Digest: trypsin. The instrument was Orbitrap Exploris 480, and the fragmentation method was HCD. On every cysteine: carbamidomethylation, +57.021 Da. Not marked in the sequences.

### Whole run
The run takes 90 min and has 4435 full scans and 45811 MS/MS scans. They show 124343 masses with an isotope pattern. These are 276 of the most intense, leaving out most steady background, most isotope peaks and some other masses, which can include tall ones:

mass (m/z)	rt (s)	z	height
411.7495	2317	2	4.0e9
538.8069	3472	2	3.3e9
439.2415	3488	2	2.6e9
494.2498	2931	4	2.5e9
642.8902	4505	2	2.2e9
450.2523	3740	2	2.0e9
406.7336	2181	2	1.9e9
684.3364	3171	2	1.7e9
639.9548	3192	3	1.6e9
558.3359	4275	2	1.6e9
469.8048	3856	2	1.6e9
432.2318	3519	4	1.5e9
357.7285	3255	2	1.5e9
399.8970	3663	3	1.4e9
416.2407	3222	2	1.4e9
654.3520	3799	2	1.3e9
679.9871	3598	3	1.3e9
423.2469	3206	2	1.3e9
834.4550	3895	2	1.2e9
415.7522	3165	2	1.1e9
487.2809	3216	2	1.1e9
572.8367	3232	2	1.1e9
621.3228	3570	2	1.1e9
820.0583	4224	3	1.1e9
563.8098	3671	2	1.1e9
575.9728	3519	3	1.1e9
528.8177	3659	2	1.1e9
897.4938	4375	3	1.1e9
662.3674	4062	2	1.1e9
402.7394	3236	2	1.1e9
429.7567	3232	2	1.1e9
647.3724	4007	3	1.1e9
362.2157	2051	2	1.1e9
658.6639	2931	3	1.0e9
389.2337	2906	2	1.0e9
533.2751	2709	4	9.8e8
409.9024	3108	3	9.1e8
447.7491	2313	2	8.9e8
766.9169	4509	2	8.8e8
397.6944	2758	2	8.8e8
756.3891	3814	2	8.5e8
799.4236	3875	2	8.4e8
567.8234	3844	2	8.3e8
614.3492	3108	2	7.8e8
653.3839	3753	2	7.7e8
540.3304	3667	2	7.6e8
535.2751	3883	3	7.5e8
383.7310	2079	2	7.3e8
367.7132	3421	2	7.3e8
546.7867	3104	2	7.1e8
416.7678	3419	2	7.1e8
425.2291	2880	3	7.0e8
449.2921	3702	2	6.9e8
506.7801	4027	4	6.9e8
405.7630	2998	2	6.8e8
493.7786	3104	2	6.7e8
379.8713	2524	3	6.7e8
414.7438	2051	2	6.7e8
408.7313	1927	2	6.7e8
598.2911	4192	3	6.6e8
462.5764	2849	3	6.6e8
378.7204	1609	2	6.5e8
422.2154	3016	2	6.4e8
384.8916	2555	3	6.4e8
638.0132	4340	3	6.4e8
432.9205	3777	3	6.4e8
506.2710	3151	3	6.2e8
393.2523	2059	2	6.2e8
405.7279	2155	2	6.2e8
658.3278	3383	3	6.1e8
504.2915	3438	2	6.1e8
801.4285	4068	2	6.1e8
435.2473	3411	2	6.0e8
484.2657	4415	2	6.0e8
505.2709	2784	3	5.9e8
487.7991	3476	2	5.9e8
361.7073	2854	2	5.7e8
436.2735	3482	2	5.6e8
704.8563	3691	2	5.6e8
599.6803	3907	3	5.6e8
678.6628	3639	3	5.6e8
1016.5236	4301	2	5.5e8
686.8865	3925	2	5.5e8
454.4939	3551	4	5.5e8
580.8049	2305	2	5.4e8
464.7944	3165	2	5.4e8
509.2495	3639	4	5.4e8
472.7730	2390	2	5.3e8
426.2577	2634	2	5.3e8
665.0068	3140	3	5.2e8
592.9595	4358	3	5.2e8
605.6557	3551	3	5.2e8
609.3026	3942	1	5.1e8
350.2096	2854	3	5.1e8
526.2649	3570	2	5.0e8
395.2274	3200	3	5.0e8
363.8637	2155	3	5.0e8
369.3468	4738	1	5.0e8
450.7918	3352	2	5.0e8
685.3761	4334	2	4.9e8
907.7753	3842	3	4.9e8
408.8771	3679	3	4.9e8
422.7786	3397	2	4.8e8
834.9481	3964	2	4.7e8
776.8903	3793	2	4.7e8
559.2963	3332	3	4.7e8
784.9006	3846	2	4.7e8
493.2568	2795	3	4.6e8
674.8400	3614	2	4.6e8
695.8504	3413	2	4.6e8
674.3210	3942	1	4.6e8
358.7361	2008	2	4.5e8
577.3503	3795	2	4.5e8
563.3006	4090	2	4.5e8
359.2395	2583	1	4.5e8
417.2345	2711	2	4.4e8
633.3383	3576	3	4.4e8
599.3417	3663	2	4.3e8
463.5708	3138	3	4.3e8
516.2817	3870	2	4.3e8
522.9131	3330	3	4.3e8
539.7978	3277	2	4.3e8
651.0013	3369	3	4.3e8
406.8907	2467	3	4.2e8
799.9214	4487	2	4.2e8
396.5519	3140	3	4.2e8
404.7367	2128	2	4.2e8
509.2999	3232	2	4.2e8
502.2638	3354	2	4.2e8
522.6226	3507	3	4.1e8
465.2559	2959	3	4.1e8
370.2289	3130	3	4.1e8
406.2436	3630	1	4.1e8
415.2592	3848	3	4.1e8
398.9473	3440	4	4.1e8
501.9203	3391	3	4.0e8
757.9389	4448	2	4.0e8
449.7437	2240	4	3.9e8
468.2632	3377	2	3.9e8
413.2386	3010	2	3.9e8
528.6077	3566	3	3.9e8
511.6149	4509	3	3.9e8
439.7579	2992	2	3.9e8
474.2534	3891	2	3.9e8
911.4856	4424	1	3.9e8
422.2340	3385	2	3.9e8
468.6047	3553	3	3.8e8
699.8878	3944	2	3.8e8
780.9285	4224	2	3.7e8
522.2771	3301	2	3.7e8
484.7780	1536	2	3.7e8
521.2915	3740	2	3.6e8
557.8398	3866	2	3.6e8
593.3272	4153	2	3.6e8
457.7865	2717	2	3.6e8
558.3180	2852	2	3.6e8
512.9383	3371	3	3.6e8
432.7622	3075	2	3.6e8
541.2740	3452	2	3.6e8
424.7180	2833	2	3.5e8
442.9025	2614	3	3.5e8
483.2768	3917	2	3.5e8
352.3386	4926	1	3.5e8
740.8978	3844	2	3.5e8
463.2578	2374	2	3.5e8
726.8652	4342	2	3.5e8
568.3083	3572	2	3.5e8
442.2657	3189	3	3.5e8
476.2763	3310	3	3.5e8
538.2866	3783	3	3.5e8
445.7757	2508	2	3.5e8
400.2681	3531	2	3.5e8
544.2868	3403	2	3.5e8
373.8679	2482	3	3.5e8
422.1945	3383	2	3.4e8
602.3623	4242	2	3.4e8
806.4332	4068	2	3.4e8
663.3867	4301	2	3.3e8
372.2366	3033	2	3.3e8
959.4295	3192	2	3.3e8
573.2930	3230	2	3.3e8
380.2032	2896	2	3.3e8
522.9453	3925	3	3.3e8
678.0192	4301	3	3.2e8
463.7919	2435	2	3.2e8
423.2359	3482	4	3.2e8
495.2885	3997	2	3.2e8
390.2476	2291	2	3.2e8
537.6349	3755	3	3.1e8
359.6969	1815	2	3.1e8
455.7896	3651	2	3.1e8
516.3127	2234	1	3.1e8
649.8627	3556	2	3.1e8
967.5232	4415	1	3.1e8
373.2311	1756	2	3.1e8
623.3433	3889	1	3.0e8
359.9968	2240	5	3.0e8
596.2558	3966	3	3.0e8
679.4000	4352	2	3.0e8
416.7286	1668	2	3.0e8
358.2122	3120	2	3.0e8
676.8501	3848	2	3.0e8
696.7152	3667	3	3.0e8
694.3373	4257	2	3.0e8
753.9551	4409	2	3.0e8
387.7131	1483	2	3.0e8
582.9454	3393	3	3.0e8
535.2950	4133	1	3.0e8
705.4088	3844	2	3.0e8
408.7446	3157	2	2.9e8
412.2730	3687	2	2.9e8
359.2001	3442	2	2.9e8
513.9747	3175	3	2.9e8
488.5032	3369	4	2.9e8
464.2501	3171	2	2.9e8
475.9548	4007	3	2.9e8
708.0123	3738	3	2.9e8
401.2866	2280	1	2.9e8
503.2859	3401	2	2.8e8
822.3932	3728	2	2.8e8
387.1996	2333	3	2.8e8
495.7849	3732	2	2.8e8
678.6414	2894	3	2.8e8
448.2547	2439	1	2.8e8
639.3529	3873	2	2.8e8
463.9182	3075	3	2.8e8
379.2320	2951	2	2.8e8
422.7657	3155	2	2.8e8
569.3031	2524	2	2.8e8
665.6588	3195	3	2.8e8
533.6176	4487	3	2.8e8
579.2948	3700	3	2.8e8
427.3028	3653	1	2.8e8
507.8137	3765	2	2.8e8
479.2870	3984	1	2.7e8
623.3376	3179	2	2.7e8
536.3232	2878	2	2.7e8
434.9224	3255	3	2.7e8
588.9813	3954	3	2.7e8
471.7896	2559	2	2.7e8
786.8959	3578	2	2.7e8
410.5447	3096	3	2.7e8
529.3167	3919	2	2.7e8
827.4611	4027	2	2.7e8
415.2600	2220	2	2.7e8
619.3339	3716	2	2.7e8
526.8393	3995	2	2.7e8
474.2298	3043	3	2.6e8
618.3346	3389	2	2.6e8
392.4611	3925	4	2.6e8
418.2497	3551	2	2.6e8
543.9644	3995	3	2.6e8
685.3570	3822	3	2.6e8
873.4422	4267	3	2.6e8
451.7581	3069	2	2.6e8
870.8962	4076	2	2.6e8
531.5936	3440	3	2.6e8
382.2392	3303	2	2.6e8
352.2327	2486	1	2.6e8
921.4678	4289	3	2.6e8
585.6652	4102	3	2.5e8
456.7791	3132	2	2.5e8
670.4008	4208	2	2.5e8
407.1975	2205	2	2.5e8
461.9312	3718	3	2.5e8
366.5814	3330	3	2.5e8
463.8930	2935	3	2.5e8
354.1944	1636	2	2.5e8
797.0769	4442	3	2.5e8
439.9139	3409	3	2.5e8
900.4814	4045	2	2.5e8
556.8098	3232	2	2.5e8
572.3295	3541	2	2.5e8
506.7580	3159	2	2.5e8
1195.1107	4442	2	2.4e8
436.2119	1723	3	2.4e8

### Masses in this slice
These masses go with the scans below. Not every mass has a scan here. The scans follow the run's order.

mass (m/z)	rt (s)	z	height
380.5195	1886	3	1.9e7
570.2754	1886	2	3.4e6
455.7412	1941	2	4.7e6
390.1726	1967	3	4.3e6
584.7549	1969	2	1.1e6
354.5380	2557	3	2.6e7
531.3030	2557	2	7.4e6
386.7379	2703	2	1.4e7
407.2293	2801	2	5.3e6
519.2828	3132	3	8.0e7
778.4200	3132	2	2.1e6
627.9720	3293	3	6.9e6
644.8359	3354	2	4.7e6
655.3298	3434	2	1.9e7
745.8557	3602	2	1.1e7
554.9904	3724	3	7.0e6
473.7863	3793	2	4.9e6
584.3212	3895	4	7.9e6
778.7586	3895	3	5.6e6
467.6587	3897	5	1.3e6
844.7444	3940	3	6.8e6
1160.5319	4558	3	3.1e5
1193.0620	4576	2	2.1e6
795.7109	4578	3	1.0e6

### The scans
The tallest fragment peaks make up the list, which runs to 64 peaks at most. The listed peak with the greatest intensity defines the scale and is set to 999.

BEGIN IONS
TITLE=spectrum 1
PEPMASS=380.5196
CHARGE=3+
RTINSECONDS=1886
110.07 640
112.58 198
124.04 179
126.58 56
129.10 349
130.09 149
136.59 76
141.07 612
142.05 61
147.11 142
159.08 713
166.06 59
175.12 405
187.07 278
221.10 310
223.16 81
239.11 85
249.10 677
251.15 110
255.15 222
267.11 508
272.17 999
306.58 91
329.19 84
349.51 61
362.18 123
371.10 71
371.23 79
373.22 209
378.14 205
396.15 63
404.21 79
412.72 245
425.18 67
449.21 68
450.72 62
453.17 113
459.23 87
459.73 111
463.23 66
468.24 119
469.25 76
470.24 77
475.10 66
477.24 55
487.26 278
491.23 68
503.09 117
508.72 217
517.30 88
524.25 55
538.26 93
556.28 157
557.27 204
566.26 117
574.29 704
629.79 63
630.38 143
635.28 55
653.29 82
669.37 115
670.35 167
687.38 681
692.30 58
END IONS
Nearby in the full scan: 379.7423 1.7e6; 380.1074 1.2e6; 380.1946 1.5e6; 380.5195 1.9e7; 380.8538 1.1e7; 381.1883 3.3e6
Peak assignments:
110.07,imm H
136.59,y2 2+
159.08,a2
175.12,y1
187.07,b2
223.16,int HL-CO
239.11,int EH-CO
249.10,int EH-H2O
251.15,int HL
255.15,y2-NH3
267.11,int EH
272.17,y2
373.22,y3
378.14,int EEH-H2O
396.15,int EEH
404.21,y7-NH3 2+
412.72,y7 2+
425.18,a4
453.17,b4
468.24,y8-H2O 2+
469.25,y4-H2O
470.24,y4-NH3
477.24,y8 2+
487.26,y4
538.26,a5
556.28,y5-H2O
557.27,y5-NH3
566.26,b5
574.29,y5
635.28,b6-H2O
653.29,b6
669.37,y6-H2O
670.35,y6-NH3
687.38,y6
Likeliest peptide: GEEHLSNTPR (prob. 99%)

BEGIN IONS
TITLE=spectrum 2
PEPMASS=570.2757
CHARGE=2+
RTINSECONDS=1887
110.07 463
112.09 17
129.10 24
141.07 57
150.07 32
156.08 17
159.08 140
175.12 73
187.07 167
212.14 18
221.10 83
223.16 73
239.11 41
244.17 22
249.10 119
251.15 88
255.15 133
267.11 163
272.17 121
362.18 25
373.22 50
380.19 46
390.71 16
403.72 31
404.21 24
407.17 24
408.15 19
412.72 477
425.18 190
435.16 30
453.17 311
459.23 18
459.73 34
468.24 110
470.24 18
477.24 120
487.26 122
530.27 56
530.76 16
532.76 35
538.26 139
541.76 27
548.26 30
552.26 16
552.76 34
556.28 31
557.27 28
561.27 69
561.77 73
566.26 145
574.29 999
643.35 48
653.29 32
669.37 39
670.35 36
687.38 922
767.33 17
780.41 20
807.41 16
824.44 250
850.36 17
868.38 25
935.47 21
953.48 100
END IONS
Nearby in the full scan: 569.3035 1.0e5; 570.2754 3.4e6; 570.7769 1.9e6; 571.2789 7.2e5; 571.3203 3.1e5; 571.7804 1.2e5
The same neutral mass as scan 1, at another charge and at about the same time. Shared peaks include that scan's y1, y2, y3, y4, y5, y6, y7 2+ and y8 2+.
Peak assignments:
110.07,imm H
112.09,imm R-NH3
159.08,a2
175.12,y1
187.07,b2
223.16,int HL-CO
239.11,int EH-CO
249.10,int EH-H2O
251.15,int HL
255.15,y2-NH3
267.11,int EH
272.17,y2
362.18,int EHL-H2O
373.22,y3
380.19,int EHL
403.72,y7-H2O 2+
404.21,y7-NH3 2+
412.72,y7 2+
425.18,a4
435.16,b4-H2O
453.17,b4
468.24,y8-H2O 2+
470.24,y4-NH3
477.24,y8 2+
487.26,y4
532.76,y9-H2O 2+
538.26,a5
541.76,y9 2+
556.28,y5-H2O
557.27,y5-NH3
561.27,prec-H2O 2+
561.77,prec-NH3 2+
566.26,b5
574.29,y5
653.29,b6
669.37,y6-H2O
670.35,y6-NH3
687.38,y6
767.33,b7
807.41,y7-NH3
824.44,y7
850.36,b8-H2O
868.38,b8
935.47,y8-H2O
953.48,y8
Likeliest peptide: GEEHLSNTPR (prob. 99%)

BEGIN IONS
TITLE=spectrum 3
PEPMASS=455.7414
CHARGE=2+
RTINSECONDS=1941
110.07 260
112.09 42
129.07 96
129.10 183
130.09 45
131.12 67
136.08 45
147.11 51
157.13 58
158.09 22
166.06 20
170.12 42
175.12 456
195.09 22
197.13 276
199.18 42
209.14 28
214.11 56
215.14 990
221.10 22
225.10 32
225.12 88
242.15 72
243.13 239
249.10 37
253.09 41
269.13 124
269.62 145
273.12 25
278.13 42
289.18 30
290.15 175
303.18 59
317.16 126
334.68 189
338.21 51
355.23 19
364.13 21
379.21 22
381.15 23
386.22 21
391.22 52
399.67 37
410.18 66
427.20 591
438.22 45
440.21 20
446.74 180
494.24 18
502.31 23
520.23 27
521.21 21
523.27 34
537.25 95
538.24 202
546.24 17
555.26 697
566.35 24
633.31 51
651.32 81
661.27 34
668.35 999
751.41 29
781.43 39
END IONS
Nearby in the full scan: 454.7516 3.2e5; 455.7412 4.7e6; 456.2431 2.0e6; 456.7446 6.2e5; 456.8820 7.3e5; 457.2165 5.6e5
Peak assignments:
110.07,imm H
112.09,imm R-NH3
158.09,y1-NH3
175.12,y1
215.14,a2
225.10,int HD-CO
225.12,b2-H2O
242.15,int LQ
243.13,b2
253.09,int HD
269.13,y4-H2O 2+
269.62,y4-NH3 2+
273.12,y2-NH3
278.13,y4 2+
290.15,y2
334.68,y5 2+
338.21,b3-H2O
355.23,int ILQ
379.21,int LQH
381.15,int QHD
391.22,y6 2+
410.18,y3-NH3
427.20,y3
446.74,prec-H2O 2+
494.24,int LQHD
537.25,y4-H2O
538.24,y4-NH3
555.26,y4
651.32,y5-NH3
668.35,y5
781.43,y6
Likeliest peptide: EILQHDR (prob. 99%)

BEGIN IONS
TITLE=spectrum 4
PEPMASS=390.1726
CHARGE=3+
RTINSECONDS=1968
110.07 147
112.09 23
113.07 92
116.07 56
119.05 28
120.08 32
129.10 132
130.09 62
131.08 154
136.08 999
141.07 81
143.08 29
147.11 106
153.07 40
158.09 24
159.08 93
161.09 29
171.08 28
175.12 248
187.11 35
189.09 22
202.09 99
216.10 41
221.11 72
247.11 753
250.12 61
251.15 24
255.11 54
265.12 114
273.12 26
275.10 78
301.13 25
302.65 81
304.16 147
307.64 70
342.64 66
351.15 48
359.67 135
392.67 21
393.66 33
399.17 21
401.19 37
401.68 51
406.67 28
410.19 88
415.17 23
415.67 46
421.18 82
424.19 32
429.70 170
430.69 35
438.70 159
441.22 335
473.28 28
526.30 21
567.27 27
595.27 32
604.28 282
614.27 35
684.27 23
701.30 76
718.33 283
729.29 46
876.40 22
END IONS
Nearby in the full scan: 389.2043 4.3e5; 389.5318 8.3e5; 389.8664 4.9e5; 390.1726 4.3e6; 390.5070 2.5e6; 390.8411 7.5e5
Peak assignments:
110.07,imm H
112.09,imm R-NH3
131.08,int GT-CO
136.08,imm Y
141.07,int GT-H2O
158.09,y1-NH3
159.08,int GT
175.12,y1
216.10,int TN
221.11,y3 2+
255.11,int GTN-H2O
265.12,a2
273.12,int GTN
275.10,b2-H2O
301.13,int YH
302.65,y4 2+
304.16,y2
351.15,y5-NH3 2+
359.67,y5 2+
401.19,y6-H2O 2+
401.68,y6-NH3 2+
410.19,y6 2+
415.17,int NYH
424.19,y3-NH3
429.70,y7-H2O 2+
438.70,y7 2+
441.22,y3
604.28,y4
701.30,y5-NH3
718.33,y5
876.40,y7
Likeliest peptide: EYGTNYHER (prob. 99%)

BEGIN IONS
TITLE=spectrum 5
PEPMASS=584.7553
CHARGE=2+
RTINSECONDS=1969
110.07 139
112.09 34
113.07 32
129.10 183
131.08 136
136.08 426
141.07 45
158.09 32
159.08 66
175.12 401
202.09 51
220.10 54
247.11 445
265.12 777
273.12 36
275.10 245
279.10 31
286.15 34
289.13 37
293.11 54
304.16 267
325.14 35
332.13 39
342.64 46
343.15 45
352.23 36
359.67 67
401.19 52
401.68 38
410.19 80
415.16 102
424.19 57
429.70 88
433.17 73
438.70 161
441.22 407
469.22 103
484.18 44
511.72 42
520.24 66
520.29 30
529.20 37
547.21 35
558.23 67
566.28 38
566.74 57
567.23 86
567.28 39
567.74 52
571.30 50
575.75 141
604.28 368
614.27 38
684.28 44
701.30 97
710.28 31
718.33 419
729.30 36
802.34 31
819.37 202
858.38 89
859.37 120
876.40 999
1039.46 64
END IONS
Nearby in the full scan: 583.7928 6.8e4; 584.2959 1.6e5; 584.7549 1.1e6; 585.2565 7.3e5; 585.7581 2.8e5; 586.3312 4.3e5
Same neutral mass as scan 4, in a different charge state and at about the same time. The peaks in common include scan 4's y2, y3, y4, y5, y5 2+, y6 2+, y7 and y7 2+.
Peak assignments:
110.07,imm H
112.09,imm R-NH3
131.08,int GT-CO
136.08,imm Y
141.07,int GT-H2O
158.09,y1-NH3
159.08,int GT
175.12,y1
265.12,a2
273.12,int GTN
275.10,b2-H2O
286.15,y2-H2O
293.11,b2
304.16,y2
332.13,b3-H2O
359.67,y5 2+
401.19,y6-H2O 2+
401.68,y6-NH3 2+
410.19,y6 2+
424.19,y3-NH3
429.70,y7-H2O 2+
438.70,y7 2+
441.22,y3
511.72,y8-NH3 2+
520.24,y8 2+
547.21,b5-H2O
575.75,prec-H2O 2+
604.28,y4
701.30,y5-NH3
710.28,b6-H2O
718.33,y5
819.37,y6
858.38,y7-H2O
859.37,y7-NH3
876.40,y7
1039.46,y8
Likeliest peptide: EYGTNYHER (prob. 99%)

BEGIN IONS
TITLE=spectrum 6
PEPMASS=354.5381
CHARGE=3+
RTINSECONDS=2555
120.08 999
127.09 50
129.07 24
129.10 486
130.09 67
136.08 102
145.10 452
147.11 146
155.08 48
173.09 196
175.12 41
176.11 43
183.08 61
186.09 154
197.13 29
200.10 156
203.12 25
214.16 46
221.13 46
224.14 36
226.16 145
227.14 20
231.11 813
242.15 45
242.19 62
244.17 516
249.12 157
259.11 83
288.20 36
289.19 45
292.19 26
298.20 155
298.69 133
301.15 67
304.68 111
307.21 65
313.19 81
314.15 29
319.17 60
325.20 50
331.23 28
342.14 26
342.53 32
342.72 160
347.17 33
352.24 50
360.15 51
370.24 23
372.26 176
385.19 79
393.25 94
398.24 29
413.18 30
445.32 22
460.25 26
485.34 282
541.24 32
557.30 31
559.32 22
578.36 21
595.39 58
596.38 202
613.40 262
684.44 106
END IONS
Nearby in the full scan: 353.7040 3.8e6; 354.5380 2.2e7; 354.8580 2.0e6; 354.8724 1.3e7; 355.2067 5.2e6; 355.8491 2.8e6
Peak assignments:
120.08,imm F
129.10,y1-H2O
130.09,y1-NH3
145.10,int TA-CO
147.11,y1
155.08,int TA-H2O
173.09,int TA
200.10,int AQ
214.16,int QI-CO
226.16,y2-H2O
227.14,y2-NH3
242.15,int QI
242.19,int IK
244.17,y2
249.12,a2
259.11,b2-H2O
298.69,y5-NH3 2+
301.15,int TAQ
307.21,y5 2+
313.19,int AQI
342.72,y6 2+
360.15,b3-H2O
370.24,int QIK
372.26,y3
393.25,y7 2+
485.34,y4
596.38,y5-NH3
613.40,y5
684.44,y6
Likeliest peptide: EFTAQIKPK (prob. 99%)

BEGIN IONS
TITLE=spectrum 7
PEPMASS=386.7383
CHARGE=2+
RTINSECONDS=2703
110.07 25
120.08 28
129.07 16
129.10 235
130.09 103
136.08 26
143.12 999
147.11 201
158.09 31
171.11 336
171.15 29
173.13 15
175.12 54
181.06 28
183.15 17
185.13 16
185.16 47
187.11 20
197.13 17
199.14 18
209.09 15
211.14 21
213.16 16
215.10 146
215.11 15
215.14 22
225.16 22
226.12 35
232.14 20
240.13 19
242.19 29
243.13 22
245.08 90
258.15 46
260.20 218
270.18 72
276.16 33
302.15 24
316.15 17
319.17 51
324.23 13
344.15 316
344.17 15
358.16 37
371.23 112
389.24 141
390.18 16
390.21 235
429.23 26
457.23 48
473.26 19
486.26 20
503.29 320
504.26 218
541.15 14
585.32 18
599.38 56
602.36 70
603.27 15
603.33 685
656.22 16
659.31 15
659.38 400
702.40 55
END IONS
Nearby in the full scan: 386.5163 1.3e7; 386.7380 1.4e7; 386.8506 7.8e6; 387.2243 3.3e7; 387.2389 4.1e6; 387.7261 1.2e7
Peak assignments:
143.12,a2
158.09,y1-NH3
171.11,b2
175.12,y1
185.13,int LA
185.16,int VL-CO
213.16,int VL
215.11,y2-NH3
232.14,y2
242.19,a3
270.18,b3
302.15,y3-NH3
319.17,y3
371.23,int VLAS
390.21,y4
486.26,y5-NH3
503.29,y5
602.36,y6
659.38,y7
Likeliest peptide: IGVLASGR (prob. 99%)

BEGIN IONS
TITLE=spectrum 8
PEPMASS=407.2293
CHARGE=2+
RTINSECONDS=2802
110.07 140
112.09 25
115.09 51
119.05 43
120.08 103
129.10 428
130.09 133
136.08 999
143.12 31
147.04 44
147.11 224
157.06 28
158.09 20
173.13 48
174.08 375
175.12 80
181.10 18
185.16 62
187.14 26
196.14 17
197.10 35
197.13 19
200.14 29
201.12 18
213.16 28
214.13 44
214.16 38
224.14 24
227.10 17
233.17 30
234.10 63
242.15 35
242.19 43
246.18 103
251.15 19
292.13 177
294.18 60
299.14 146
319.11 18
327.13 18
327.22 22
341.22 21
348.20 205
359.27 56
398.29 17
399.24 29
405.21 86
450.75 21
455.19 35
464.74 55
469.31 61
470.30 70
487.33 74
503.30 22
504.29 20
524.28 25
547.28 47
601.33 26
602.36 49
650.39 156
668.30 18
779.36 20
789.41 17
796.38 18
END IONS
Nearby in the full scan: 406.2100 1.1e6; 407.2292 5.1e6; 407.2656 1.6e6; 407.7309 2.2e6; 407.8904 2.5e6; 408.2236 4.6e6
Peak assignments: none made
Likeliest peptide: not identified

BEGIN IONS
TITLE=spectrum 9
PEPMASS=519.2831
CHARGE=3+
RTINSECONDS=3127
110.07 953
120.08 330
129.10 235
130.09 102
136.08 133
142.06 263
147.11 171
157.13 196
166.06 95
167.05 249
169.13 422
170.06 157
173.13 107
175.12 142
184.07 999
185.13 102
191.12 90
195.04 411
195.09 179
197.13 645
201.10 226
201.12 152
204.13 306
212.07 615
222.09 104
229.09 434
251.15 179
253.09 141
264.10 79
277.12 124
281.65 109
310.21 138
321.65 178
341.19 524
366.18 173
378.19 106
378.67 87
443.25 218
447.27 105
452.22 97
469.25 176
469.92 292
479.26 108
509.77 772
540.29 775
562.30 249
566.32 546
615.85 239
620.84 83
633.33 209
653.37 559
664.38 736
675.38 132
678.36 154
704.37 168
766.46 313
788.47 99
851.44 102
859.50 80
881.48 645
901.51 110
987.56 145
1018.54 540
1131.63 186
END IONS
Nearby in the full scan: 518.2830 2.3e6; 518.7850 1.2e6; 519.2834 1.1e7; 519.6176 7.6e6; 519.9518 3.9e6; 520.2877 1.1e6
Peak assignments:
110.07,imm H
129.10,y1-H2O
130.09,y1-NH3
147.11,y1
157.13,int LA-CO
169.13,int PV-CO
185.13,int LA
195.09,int HG
197.13,int PV
201.10,a2
204.13,y2
212.07,b2-NH3
229.09,b2
251.15,int IH
253.09,int HD
310.21,int PVI
341.19,y3
366.18,int IHD
443.25,y12 3+
447.27,int PVIH
452.22,y4-NH3
469.25,y4
479.26,int IHDL
509.77,y9 2+
540.29,y5
562.30,int PVIHD
566.32,y10 2+
615.85,y11 2+
653.37,y6
664.38,y12 2+
675.38,int PVIHDL
766.46,y7
881.48,y8
1018.54,y9
1131.63,y10
Likeliest peptide: NNPVIHDLLAQHGK (prob. 99%)

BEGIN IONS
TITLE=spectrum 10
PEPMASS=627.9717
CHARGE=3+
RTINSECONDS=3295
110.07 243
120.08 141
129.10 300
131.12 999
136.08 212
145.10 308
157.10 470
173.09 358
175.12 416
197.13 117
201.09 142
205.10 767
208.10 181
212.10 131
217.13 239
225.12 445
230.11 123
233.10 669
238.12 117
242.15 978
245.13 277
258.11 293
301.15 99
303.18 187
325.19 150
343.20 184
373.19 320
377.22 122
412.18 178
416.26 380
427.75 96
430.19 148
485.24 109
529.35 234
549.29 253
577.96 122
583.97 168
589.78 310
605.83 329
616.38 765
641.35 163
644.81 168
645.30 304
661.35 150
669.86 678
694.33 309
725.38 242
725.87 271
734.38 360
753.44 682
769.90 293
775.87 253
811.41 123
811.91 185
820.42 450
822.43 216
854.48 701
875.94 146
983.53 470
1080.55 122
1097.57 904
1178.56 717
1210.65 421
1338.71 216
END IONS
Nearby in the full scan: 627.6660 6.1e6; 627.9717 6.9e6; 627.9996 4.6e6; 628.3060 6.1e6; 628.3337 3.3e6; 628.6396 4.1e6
Peak assignments:
120.08,imm F
136.08,imm Y
175.12,y1
205.10,a2
233.10,b2
301.15,int GDK
373.19,int PFQ
485.24,int PSGDK
589.78,y10 2+
644.81,y11-H2O 2+
645.30,y11-NH3 2+
694.33,y5
775.87,y13 2+
822.43,y6
1178.56,y10
Likeliest peptide: TMVPFQPSGDKPVYCR (prob. 90%)

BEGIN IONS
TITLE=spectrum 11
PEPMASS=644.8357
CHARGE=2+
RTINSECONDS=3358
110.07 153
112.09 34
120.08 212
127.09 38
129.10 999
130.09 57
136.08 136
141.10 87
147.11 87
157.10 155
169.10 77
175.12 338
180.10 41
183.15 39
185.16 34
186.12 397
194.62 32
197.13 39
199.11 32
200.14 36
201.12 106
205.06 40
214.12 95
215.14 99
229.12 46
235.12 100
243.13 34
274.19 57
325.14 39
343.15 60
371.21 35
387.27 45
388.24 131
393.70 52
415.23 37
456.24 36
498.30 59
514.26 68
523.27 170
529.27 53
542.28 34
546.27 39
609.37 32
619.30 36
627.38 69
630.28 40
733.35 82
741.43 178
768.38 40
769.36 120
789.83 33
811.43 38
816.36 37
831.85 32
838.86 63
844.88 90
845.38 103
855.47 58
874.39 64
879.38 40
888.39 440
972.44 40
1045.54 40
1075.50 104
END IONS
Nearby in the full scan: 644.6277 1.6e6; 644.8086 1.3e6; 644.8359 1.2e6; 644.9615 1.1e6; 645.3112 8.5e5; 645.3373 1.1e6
Peak assignments: none made
Likeliest peptide: unassigned

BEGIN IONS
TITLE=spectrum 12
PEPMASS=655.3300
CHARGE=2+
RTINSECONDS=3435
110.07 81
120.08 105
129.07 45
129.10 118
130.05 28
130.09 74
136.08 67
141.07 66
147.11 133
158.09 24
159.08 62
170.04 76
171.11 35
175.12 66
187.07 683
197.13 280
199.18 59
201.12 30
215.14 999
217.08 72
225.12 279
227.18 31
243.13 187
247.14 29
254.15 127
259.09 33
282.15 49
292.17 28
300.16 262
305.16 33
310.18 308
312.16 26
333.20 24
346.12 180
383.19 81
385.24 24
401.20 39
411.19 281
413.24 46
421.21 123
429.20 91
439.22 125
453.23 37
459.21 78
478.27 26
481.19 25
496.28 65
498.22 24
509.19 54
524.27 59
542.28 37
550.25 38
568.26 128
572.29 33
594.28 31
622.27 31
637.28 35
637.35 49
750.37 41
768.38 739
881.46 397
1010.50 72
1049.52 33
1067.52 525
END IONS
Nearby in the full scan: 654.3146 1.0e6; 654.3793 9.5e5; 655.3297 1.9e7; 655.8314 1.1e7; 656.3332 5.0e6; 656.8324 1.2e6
Peak assignments:
129.10,y1-H2O
130.09,y1-NH3
136.08,imm Y
147.11,y1
159.08,int GE-CO
171.11,int LG
187.07,int GE
199.18,int II-CO
201.12,int IS
215.14,a2
217.08,int SE
225.12,b2-H2O
227.18,int II
243.13,b2
259.09,int EE
282.15,b3-H2O
292.17,y2-H2O
300.16,b3
310.18,y2
346.12,int SEE
401.20,a4
411.19,b4-H2O
413.24,int LGEI
421.21,y3-H2O
429.20,b4
439.22,y3
459.21,int ISEE
509.19,int SEEY
524.27,b5-H2O
542.28,b5
550.25,y4-H2O
568.26,y4
637.28,y5-H2O
637.35,b6-H2O
750.37,y6-H2O
768.38,y6
881.46,y7
1010.50,y8
1049.52,y9-H2O
1067.52,y9
Likeliest peptide: ELGEIISEEYK (prob. 99%)

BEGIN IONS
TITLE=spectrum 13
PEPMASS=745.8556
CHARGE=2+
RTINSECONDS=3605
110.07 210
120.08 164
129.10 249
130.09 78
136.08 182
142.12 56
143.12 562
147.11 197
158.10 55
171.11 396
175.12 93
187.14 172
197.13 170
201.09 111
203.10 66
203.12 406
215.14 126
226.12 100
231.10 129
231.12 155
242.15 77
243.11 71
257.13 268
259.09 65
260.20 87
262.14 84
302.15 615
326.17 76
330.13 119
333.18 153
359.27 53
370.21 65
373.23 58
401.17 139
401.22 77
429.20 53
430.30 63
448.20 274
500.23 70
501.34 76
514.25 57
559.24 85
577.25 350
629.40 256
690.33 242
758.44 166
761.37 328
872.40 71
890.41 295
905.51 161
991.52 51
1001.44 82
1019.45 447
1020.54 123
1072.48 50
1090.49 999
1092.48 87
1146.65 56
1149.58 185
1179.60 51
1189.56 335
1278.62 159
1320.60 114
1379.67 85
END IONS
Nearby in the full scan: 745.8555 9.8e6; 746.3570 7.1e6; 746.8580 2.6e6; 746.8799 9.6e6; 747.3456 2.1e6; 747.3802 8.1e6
Peak assignments:
129.10,y1-H2O
130.09,y1-NH3
143.12,a2
147.11,y1
171.11,b2
201.09,int AE
203.12,int MV-CO
231.10,int EE-CO
231.12,int MV
259.09,int EE
262.14,y2
302.15,b3
330.13,int AEE
333.18,y3
373.23,a4
401.17,int AEEA
401.22,b4
429.20,int VAEE
448.20,y4
559.24,y5-H2O
577.25,y5
690.33,y6
761.37,y7
872.40,y8-H2O
890.41,y8
1001.44,y9-H2O
1019.45,y9
1072.48,y10-H2O
1090.49,y10
1189.56,y11
1320.60,y12
Likeliest peptide: GIMVAEEAIEDADK (prob. 99%)

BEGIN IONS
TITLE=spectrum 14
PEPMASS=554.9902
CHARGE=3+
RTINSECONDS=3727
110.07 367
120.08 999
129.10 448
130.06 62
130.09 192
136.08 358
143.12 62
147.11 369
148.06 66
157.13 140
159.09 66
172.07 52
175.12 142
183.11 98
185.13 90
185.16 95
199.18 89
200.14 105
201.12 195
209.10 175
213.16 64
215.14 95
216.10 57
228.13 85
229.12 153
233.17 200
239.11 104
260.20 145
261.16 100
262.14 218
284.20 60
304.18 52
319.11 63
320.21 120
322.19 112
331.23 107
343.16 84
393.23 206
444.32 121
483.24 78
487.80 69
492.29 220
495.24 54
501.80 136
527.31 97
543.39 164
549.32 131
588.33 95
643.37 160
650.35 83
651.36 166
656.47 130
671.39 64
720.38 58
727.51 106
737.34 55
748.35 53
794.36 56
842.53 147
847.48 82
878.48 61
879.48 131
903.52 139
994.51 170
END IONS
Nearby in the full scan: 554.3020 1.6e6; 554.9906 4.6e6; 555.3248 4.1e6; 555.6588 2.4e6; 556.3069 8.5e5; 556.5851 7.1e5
Peak assignments:
110.07,imm H
129.10,y1-H2O
130.09,y1-NH3
147.11,y1
209.10,b2
228.13,int AVG
260.20,y2
284.20,int IAV
304.18,b3-H2O
322.19,b3
331.23,y3
393.23,b4
444.32,y4
492.29,b5
495.24,b11-H2O 2+
543.39,y5
549.32,b6
656.47,y6
671.39,y14 2+
720.38,b8
727.51,y7
842.53,y8
Likeliest peptide: HAIAVGNGTDALVIALK (prob. 99%)

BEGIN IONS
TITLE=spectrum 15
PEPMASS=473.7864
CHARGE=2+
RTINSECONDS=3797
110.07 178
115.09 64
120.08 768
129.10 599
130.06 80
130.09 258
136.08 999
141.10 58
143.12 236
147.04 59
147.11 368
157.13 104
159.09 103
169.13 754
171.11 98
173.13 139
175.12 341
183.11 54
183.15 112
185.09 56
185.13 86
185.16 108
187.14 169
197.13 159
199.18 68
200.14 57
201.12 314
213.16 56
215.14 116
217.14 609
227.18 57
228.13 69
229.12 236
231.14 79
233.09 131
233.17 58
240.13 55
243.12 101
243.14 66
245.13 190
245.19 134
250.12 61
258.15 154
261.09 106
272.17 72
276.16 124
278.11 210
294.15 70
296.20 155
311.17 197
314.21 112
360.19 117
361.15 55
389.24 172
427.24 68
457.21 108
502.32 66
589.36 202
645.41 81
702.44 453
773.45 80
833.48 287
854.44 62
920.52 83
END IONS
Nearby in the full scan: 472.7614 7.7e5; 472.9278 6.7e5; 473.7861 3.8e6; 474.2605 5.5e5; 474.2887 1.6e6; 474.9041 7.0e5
Peak assignments:
129.10,y1-H2O
130.09,y1-NH3
147.11,y1
217.14,a2
245.13,b2
258.15,y2-H2O
276.16,y2
296.20,int LSI-H2O
314.21,int LSI
389.24,y3
427.24,b4-H2O
502.32,y4
589.36,y5
702.44,y6
833.48,y7
Likeliest peptide: IMLSILEK (prob. 99%)

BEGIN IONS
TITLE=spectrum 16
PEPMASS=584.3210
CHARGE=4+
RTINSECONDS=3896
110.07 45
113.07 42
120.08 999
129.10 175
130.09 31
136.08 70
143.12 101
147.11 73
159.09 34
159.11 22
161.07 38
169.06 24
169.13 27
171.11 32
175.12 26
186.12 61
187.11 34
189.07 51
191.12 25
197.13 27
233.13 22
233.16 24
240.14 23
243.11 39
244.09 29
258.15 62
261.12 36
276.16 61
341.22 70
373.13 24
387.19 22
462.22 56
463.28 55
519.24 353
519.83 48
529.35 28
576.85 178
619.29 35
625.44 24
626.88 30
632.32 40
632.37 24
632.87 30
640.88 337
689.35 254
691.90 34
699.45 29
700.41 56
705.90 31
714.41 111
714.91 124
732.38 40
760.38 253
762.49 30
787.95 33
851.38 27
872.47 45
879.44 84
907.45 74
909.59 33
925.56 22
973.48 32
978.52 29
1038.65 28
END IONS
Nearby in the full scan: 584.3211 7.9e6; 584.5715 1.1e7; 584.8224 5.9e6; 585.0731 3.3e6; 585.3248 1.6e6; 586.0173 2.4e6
Peak assignments:
110.07,imm H
120.08,imm F
129.10,y1-H2O
130.09,y1-NH3
136.08,imm Y
143.12,int GI-CO
147.11,y1
171.11,int GI
186.12,b2
243.11,int NQ
244.09,int GGE
258.15,y2-H2O
276.16,y2
373.13,int GGEE
387.19,y3-H2O
462.22,y4
463.28,b8 2+
519.24,y5
519.83,b9 2+
576.85,b10 2+
625.44,b6
632.32,y6
640.88,b11 2+
689.35,y7
705.90,b12-NH3 2+
714.41,b12 2+
714.91,b12 2+ isotope
760.38,y8
762.49,b7
787.95,b13 2+
907.45,y9
925.56,b8
1038.65,b9
Likeliest peptide: GKLKVVHYINQFFAGIGGEEK (prob. 99%)

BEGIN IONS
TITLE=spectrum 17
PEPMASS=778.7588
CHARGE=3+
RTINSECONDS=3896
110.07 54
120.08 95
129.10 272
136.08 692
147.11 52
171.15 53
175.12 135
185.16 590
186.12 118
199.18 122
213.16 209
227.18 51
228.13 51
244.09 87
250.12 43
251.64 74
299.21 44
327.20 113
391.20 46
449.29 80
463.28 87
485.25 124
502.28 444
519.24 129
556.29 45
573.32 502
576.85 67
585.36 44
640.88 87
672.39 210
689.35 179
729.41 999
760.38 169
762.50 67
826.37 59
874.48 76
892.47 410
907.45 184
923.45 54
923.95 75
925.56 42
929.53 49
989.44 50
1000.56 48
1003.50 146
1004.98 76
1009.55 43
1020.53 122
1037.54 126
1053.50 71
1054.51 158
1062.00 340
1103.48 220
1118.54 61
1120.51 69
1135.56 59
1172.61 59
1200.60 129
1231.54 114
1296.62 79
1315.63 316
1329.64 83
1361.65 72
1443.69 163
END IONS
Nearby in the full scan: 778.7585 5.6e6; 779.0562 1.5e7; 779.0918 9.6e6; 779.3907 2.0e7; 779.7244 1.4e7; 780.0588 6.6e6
Same neutral mass as scan 16, at another charge and at about the same time. Shared peaks include that scan's b8 2+, b10 2+, b11 2+, y1, y5, y7, y8 and y9.
Peak assignments:
110.07,imm H
120.08,imm F
129.10,y1-H2O
136.08,imm Y
147.11,y1
186.12,b2
228.13,int GIG
244.09,int GGE
299.21,b3
391.20,int YIN
463.28,b8 2+
519.24,y5
576.85,b10 2+
640.88,b11 2+
689.35,y7
760.38,y8
762.50,b7
907.45,y9
925.56,b8
1054.51,y10
1296.62,y12
Likeliest peptide: GKLKVVHYINQFFAGIGGEEK (prob. 99%)
Probable co-eluting peptide: VINYLRDYYDQYGVAPMVR, charge 3, m/z 779.06; its peaks: y1 175.12, b2 213.16, b3 327.20, y4 502.28, y5 573.32, y6 672.39, y7 729.41, b7 874.48, y8 892.47, y9 1020.53, b8 1037.54, y10 1135.56, b9 1200.60, b10 1315.63, b11 1443.69

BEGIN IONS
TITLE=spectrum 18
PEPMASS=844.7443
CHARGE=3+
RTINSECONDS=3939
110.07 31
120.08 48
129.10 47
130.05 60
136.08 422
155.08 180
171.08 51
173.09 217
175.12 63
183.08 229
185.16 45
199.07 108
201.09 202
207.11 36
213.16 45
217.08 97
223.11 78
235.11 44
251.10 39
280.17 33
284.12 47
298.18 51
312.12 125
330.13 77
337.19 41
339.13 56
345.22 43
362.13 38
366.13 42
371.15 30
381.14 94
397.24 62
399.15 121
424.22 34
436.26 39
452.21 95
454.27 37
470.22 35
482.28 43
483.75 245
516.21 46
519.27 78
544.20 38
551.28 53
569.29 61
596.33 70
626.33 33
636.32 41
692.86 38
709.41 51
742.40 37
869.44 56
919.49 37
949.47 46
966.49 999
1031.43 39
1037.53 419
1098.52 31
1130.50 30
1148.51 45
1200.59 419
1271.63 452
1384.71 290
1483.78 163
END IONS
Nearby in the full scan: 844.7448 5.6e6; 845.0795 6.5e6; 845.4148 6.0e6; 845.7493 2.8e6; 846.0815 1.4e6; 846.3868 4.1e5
Peak assignments:
110.07,imm H
136.08,imm Y
155.08,int GP
173.09,a2
175.12,y1
183.08,b2-H2O
185.16,int IV-CO
199.07,int ES-H2O
201.09,b2
207.11,int AY-CO
213.16,int IV
217.08,int ES
223.11,int SY-CO
235.11,int AY
251.10,int SY
280.17,int PSI-H2O
298.18,int PSI
312.12,b3-H2O
330.13,b3
345.22,y3
366.13,int SYD
397.24,int PSIV
399.15,b4-H2O
482.28,y4
483.75,y8 2+
519.27,y9 2+
596.33,y5
636.32,y11 2+
692.86,y12 2+
709.41,y6
742.40,y13 2+
869.44,y7
919.49,y17 2+
949.47,y8-NH3
966.49,y8
1031.43,b10-H2O
1037.53,y9
1130.50,b11-H2O
1148.51,b11
1200.59,y10
1271.63,y11
1384.71,y12
1483.78,y13
Likeliest peptide: EAESYDGPSIVIAYAPCINHGIR (prob. 99%)

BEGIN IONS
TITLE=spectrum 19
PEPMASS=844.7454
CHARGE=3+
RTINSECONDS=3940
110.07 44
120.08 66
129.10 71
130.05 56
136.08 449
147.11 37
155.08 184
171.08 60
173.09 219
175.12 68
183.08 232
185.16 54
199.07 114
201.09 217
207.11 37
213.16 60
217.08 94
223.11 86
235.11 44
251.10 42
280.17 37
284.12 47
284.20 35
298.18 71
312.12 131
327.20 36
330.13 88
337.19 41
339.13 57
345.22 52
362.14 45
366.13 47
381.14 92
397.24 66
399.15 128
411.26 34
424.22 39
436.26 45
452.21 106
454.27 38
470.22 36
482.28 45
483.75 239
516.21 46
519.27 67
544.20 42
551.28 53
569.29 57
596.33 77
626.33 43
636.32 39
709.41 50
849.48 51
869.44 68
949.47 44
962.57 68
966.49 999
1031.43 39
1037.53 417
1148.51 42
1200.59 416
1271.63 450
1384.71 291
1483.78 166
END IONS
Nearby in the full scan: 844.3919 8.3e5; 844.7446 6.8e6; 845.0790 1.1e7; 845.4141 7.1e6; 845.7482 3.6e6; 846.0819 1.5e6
Same precursor as scan 18 and at about the same time. Shared peaks include that scan's y8 2+, y9, y9 2+, y10, y11, y11 2+, y12 and y13.
Peak assignments:
110.07,imm H
136.08,imm Y
155.08,int GP
173.09,a2
175.12,y1
183.08,b2-H2O
185.16,int IV-CO
199.07,int ES-H2O
201.09,b2
207.11,int AY-CO
213.16,int IV
217.08,int ES
223.11,int SY-CO
235.11,int AY
251.10,int SY
280.17,int PSI-H2O
284.20,int VIA
298.18,int PSI
312.12,b3-H2O
330.13,b3
345.22,y3
366.13,int SYD
397.24,int PSIV
399.15,b4-H2O
482.28,y4
483.75,y8 2+
519.27,y9 2+
596.33,y5
636.32,y11 2+
709.41,y6
869.44,y7
949.47,y8-NH3
966.49,y8
1031.43,b10-H2O
1037.53,y9
1148.51,b11
1200.59,y10
1271.63,y11
1384.71,y12
1483.78,y13
Likeliest peptide: EAESYDGPSIVIAYAPCINHGIR (prob. 99%)

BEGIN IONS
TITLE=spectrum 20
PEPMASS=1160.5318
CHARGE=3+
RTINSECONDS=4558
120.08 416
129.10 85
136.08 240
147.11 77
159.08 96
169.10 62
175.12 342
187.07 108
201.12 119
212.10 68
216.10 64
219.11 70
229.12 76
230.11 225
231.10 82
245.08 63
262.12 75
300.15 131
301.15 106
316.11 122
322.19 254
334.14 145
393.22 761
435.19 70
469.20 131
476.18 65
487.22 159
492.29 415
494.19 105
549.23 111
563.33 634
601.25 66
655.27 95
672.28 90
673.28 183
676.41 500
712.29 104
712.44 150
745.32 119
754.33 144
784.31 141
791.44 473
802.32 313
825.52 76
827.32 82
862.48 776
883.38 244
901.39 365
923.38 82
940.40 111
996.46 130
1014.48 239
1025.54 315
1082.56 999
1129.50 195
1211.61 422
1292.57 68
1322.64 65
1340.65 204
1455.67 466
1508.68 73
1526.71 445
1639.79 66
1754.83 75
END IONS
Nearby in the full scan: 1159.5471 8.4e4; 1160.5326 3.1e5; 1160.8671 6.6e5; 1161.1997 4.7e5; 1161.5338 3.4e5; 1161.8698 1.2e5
Peak assignments:
120.08,imm F
136.08,imm Y
159.08,b2
175.12,y1
187.07,int GE
201.12,int EV-CO
212.10,b3-H2O
216.10,int NT
219.11,int FA
229.12,int EV
230.11,b3
245.08,int DE
300.15,int ADI
301.15,b4
316.11,int EGE
322.19,y2
334.14,int FAD
393.22,y3
435.19,int TFAD
469.20,b6-H2O
487.22,b6
492.29,y4
494.19,int DYNT
563.33,y5
655.27,b8-H2O
673.28,b8
676.41,y6
784.31,b9-H2O
791.44,y7
802.32,b9
862.48,y8
883.38,b10-H2O
901.39,b10
996.46,b11-H2O
1014.48,b11
1025.54,y9
1082.56,y10
1129.50,b12
1211.61,y11
1292.57,b13
1322.64,y12-H2O
1340.65,y12
1455.67,y13
1526.71,y14
1639.79,y15
1754.83,y16
Likeliest peptide: SAAAGEGEEVIDYNTFADIADEEGYADIAVAFR (prob. 99%)

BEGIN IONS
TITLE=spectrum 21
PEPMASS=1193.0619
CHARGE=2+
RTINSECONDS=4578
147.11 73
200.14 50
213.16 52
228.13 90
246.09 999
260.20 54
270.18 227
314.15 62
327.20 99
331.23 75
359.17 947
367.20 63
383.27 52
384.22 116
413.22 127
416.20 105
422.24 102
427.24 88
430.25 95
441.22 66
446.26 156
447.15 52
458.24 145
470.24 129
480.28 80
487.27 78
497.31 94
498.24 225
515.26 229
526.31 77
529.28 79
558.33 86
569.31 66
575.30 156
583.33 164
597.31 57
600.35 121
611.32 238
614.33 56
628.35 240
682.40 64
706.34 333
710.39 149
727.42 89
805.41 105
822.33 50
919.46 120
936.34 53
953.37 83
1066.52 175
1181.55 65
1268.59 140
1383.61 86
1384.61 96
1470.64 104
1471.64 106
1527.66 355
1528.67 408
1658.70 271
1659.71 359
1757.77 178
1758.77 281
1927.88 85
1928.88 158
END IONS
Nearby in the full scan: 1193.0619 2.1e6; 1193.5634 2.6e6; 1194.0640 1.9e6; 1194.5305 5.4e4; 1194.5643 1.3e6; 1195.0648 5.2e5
Peak assignments:
147.11,y1
200.14,int NL-CO
213.16,int LV
228.13,int NL
246.09,b2
260.20,y2
270.18,int LVG
327.20,int NLV
331.23,y3
359.17,b3
383.27,int LVGI
384.22,int NLVG
430.25,a4
441.22,b4-NH3
446.26,y4
447.15,int MEDA
458.24,b4
487.27,a5
498.24,b5-NH3
515.26,b5
575.30,y5
600.35,a6
611.32,b6-NH3
628.35,b6
706.34,y6
710.39,b7-NH3
727.42,b7
805.41,y7
919.46,y8
1066.52,y9
1181.55,y10
1268.59,y11
1383.61,y12
1384.61,y12 isotope
1470.64,y13
1471.64,y13 isotope
1527.66,y14
1528.67,y14 isotope
1658.70,y15
1659.71,y15 isotope
1757.77,y16
1758.77,y16 isotope
1927.88,y18
1928.88,y18 isotope
Likeliest peptide: MNLVGIVMGSDSDFNVMEDAIK (prob. 98%)

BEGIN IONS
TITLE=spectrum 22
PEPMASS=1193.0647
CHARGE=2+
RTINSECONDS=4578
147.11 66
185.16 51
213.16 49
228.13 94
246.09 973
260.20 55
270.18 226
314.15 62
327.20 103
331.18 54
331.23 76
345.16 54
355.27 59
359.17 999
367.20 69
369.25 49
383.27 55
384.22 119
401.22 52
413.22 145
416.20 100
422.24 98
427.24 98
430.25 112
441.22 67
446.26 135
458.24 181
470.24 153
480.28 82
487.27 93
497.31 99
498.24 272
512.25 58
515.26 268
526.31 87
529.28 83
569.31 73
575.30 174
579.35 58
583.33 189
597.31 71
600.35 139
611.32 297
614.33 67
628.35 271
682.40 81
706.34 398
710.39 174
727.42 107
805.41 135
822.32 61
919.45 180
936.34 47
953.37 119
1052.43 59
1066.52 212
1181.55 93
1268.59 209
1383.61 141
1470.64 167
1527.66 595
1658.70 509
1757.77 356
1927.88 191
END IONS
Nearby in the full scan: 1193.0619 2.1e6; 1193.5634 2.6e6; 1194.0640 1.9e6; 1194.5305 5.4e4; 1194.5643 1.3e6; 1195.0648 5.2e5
The same precursor as scan 21 and at about the same time. The peaks in common include that scan's y10, y11, y12, y13, y14, y15, y16 and y18.
Peak assignments:
147.11,y1
185.16,int LV-CO
213.16,int LV
228.13,int NL
246.09,b2
260.20,y2
270.18,int LVG
327.20,int NLV
331.18,a3
331.23,y3
345.16,int NVM
359.17,b3
369.25,int VGIV
383.27,int LVGI
384.22,int NLVG
401.22,int GIVM
430.25,a4
441.22,b4-NH3
446.26,y4
458.24,b4
487.27,a5
498.24,b5-NH3
515.26,b5
575.30,y5
600.35,a6
611.32,b6-NH3
628.35,b6
706.34,y6
710.39,b7-NH3
727.42,b7
805.41,y7
919.45,y8
1066.52,y9
1181.55,y10
1268.59,y11
1383.61,y12
1470.64,y13
1527.66,y14
1658.70,y15
1757.77,y16
1927.88,y18
Likeliest peptide: MNLVGIVMGSDSDFNVMEDAIK (prob. 98%)

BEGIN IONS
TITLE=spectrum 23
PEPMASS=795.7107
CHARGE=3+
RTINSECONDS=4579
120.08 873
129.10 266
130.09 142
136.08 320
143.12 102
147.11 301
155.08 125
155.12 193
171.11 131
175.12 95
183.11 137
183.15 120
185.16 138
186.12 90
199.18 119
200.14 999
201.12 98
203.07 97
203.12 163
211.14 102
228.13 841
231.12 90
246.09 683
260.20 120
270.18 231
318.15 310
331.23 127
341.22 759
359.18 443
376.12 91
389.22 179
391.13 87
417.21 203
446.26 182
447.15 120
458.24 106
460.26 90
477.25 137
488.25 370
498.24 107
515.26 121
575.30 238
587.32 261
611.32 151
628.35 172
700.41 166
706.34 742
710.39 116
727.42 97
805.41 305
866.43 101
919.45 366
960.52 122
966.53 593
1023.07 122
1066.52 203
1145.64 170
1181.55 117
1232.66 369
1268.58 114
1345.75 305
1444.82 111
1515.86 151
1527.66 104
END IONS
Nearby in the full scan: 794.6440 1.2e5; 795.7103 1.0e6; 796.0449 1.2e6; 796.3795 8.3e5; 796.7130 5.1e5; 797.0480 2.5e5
The same neutral mass as scan 21, at another charge and at about the same time. The peaks in common include that scan's y5, y6, y7, y8, y9, y10, y11 and y14.
Peak assignments:
120.08,imm F
129.10,y1-H2O
130.09,y1-NH3
147.11,y1
246.09,b2
260.20,y2
270.18,int LVG
331.23,y3
359.18,b3
376.12,int MED
391.13,int MGSD
446.26,y4
447.15,int MEDA
458.24,b4
498.24,b5-NH3
515.26,b5
575.30,y5
611.32,b6-NH3
628.35,b6
706.34,y6
710.39,b7-NH3
727.42,b7
805.41,y7
919.45,y8
1066.52,y9
1181.55,y10
1268.58,y11
1527.66,y14
Likeliest peptide: MNLVGIVMGSDSDFNVMEDAIK (prob. 99%)
Probable co-eluting peptide: NLIIPGYVAVISGKLQEISGWK, charge 3, m/z 795.79; its peaks: b2 228.13, b3 341.22, y4 477.25, y8 960.52, y10 1145.64, y11 1232.66, y12 1345.75, y13 1444.82, y14 1515.86

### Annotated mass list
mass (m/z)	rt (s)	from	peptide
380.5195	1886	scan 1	GEEHLSNTPR
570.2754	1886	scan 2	GEEHLSNTPR
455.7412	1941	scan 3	EILQHDR
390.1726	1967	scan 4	EYGTNYHER
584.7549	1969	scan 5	EYGTNYHER
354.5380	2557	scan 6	EFTAQIKPK
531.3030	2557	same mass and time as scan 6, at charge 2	EFTAQIKPK
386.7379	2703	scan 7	IGVLASGR
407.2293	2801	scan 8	unknown
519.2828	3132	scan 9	NNPVIHDLLAQHGK
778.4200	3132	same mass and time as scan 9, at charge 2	NNPVIHDLLAQHGK
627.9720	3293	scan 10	TMVPFQPSGDKPVYCR
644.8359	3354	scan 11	unknown
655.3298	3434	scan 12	ELGEIISEEYK
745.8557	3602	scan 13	GIMVAEEAIEDADK
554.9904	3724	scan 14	HAIAVGNGTDALVIALK
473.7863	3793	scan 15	IMLSILEK
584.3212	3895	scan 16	GKLKVVHYINQFFAGIGGEEK
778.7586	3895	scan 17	GKLKVVHYINQFFAGIGGEEK
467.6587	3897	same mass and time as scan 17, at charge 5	GKLKVVHYINQFFAGIGGEEK
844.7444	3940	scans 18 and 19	EAESYDGPSIVIAYAPCINHGIR
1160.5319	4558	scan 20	SAAAGEGEEVIDYNTFADIADEEGYADIAVAFR
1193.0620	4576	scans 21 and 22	MNLVGIVMGSDSDFNVMEDAIK
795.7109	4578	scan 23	MNLVGIVMGSDSDFNVMEDAIK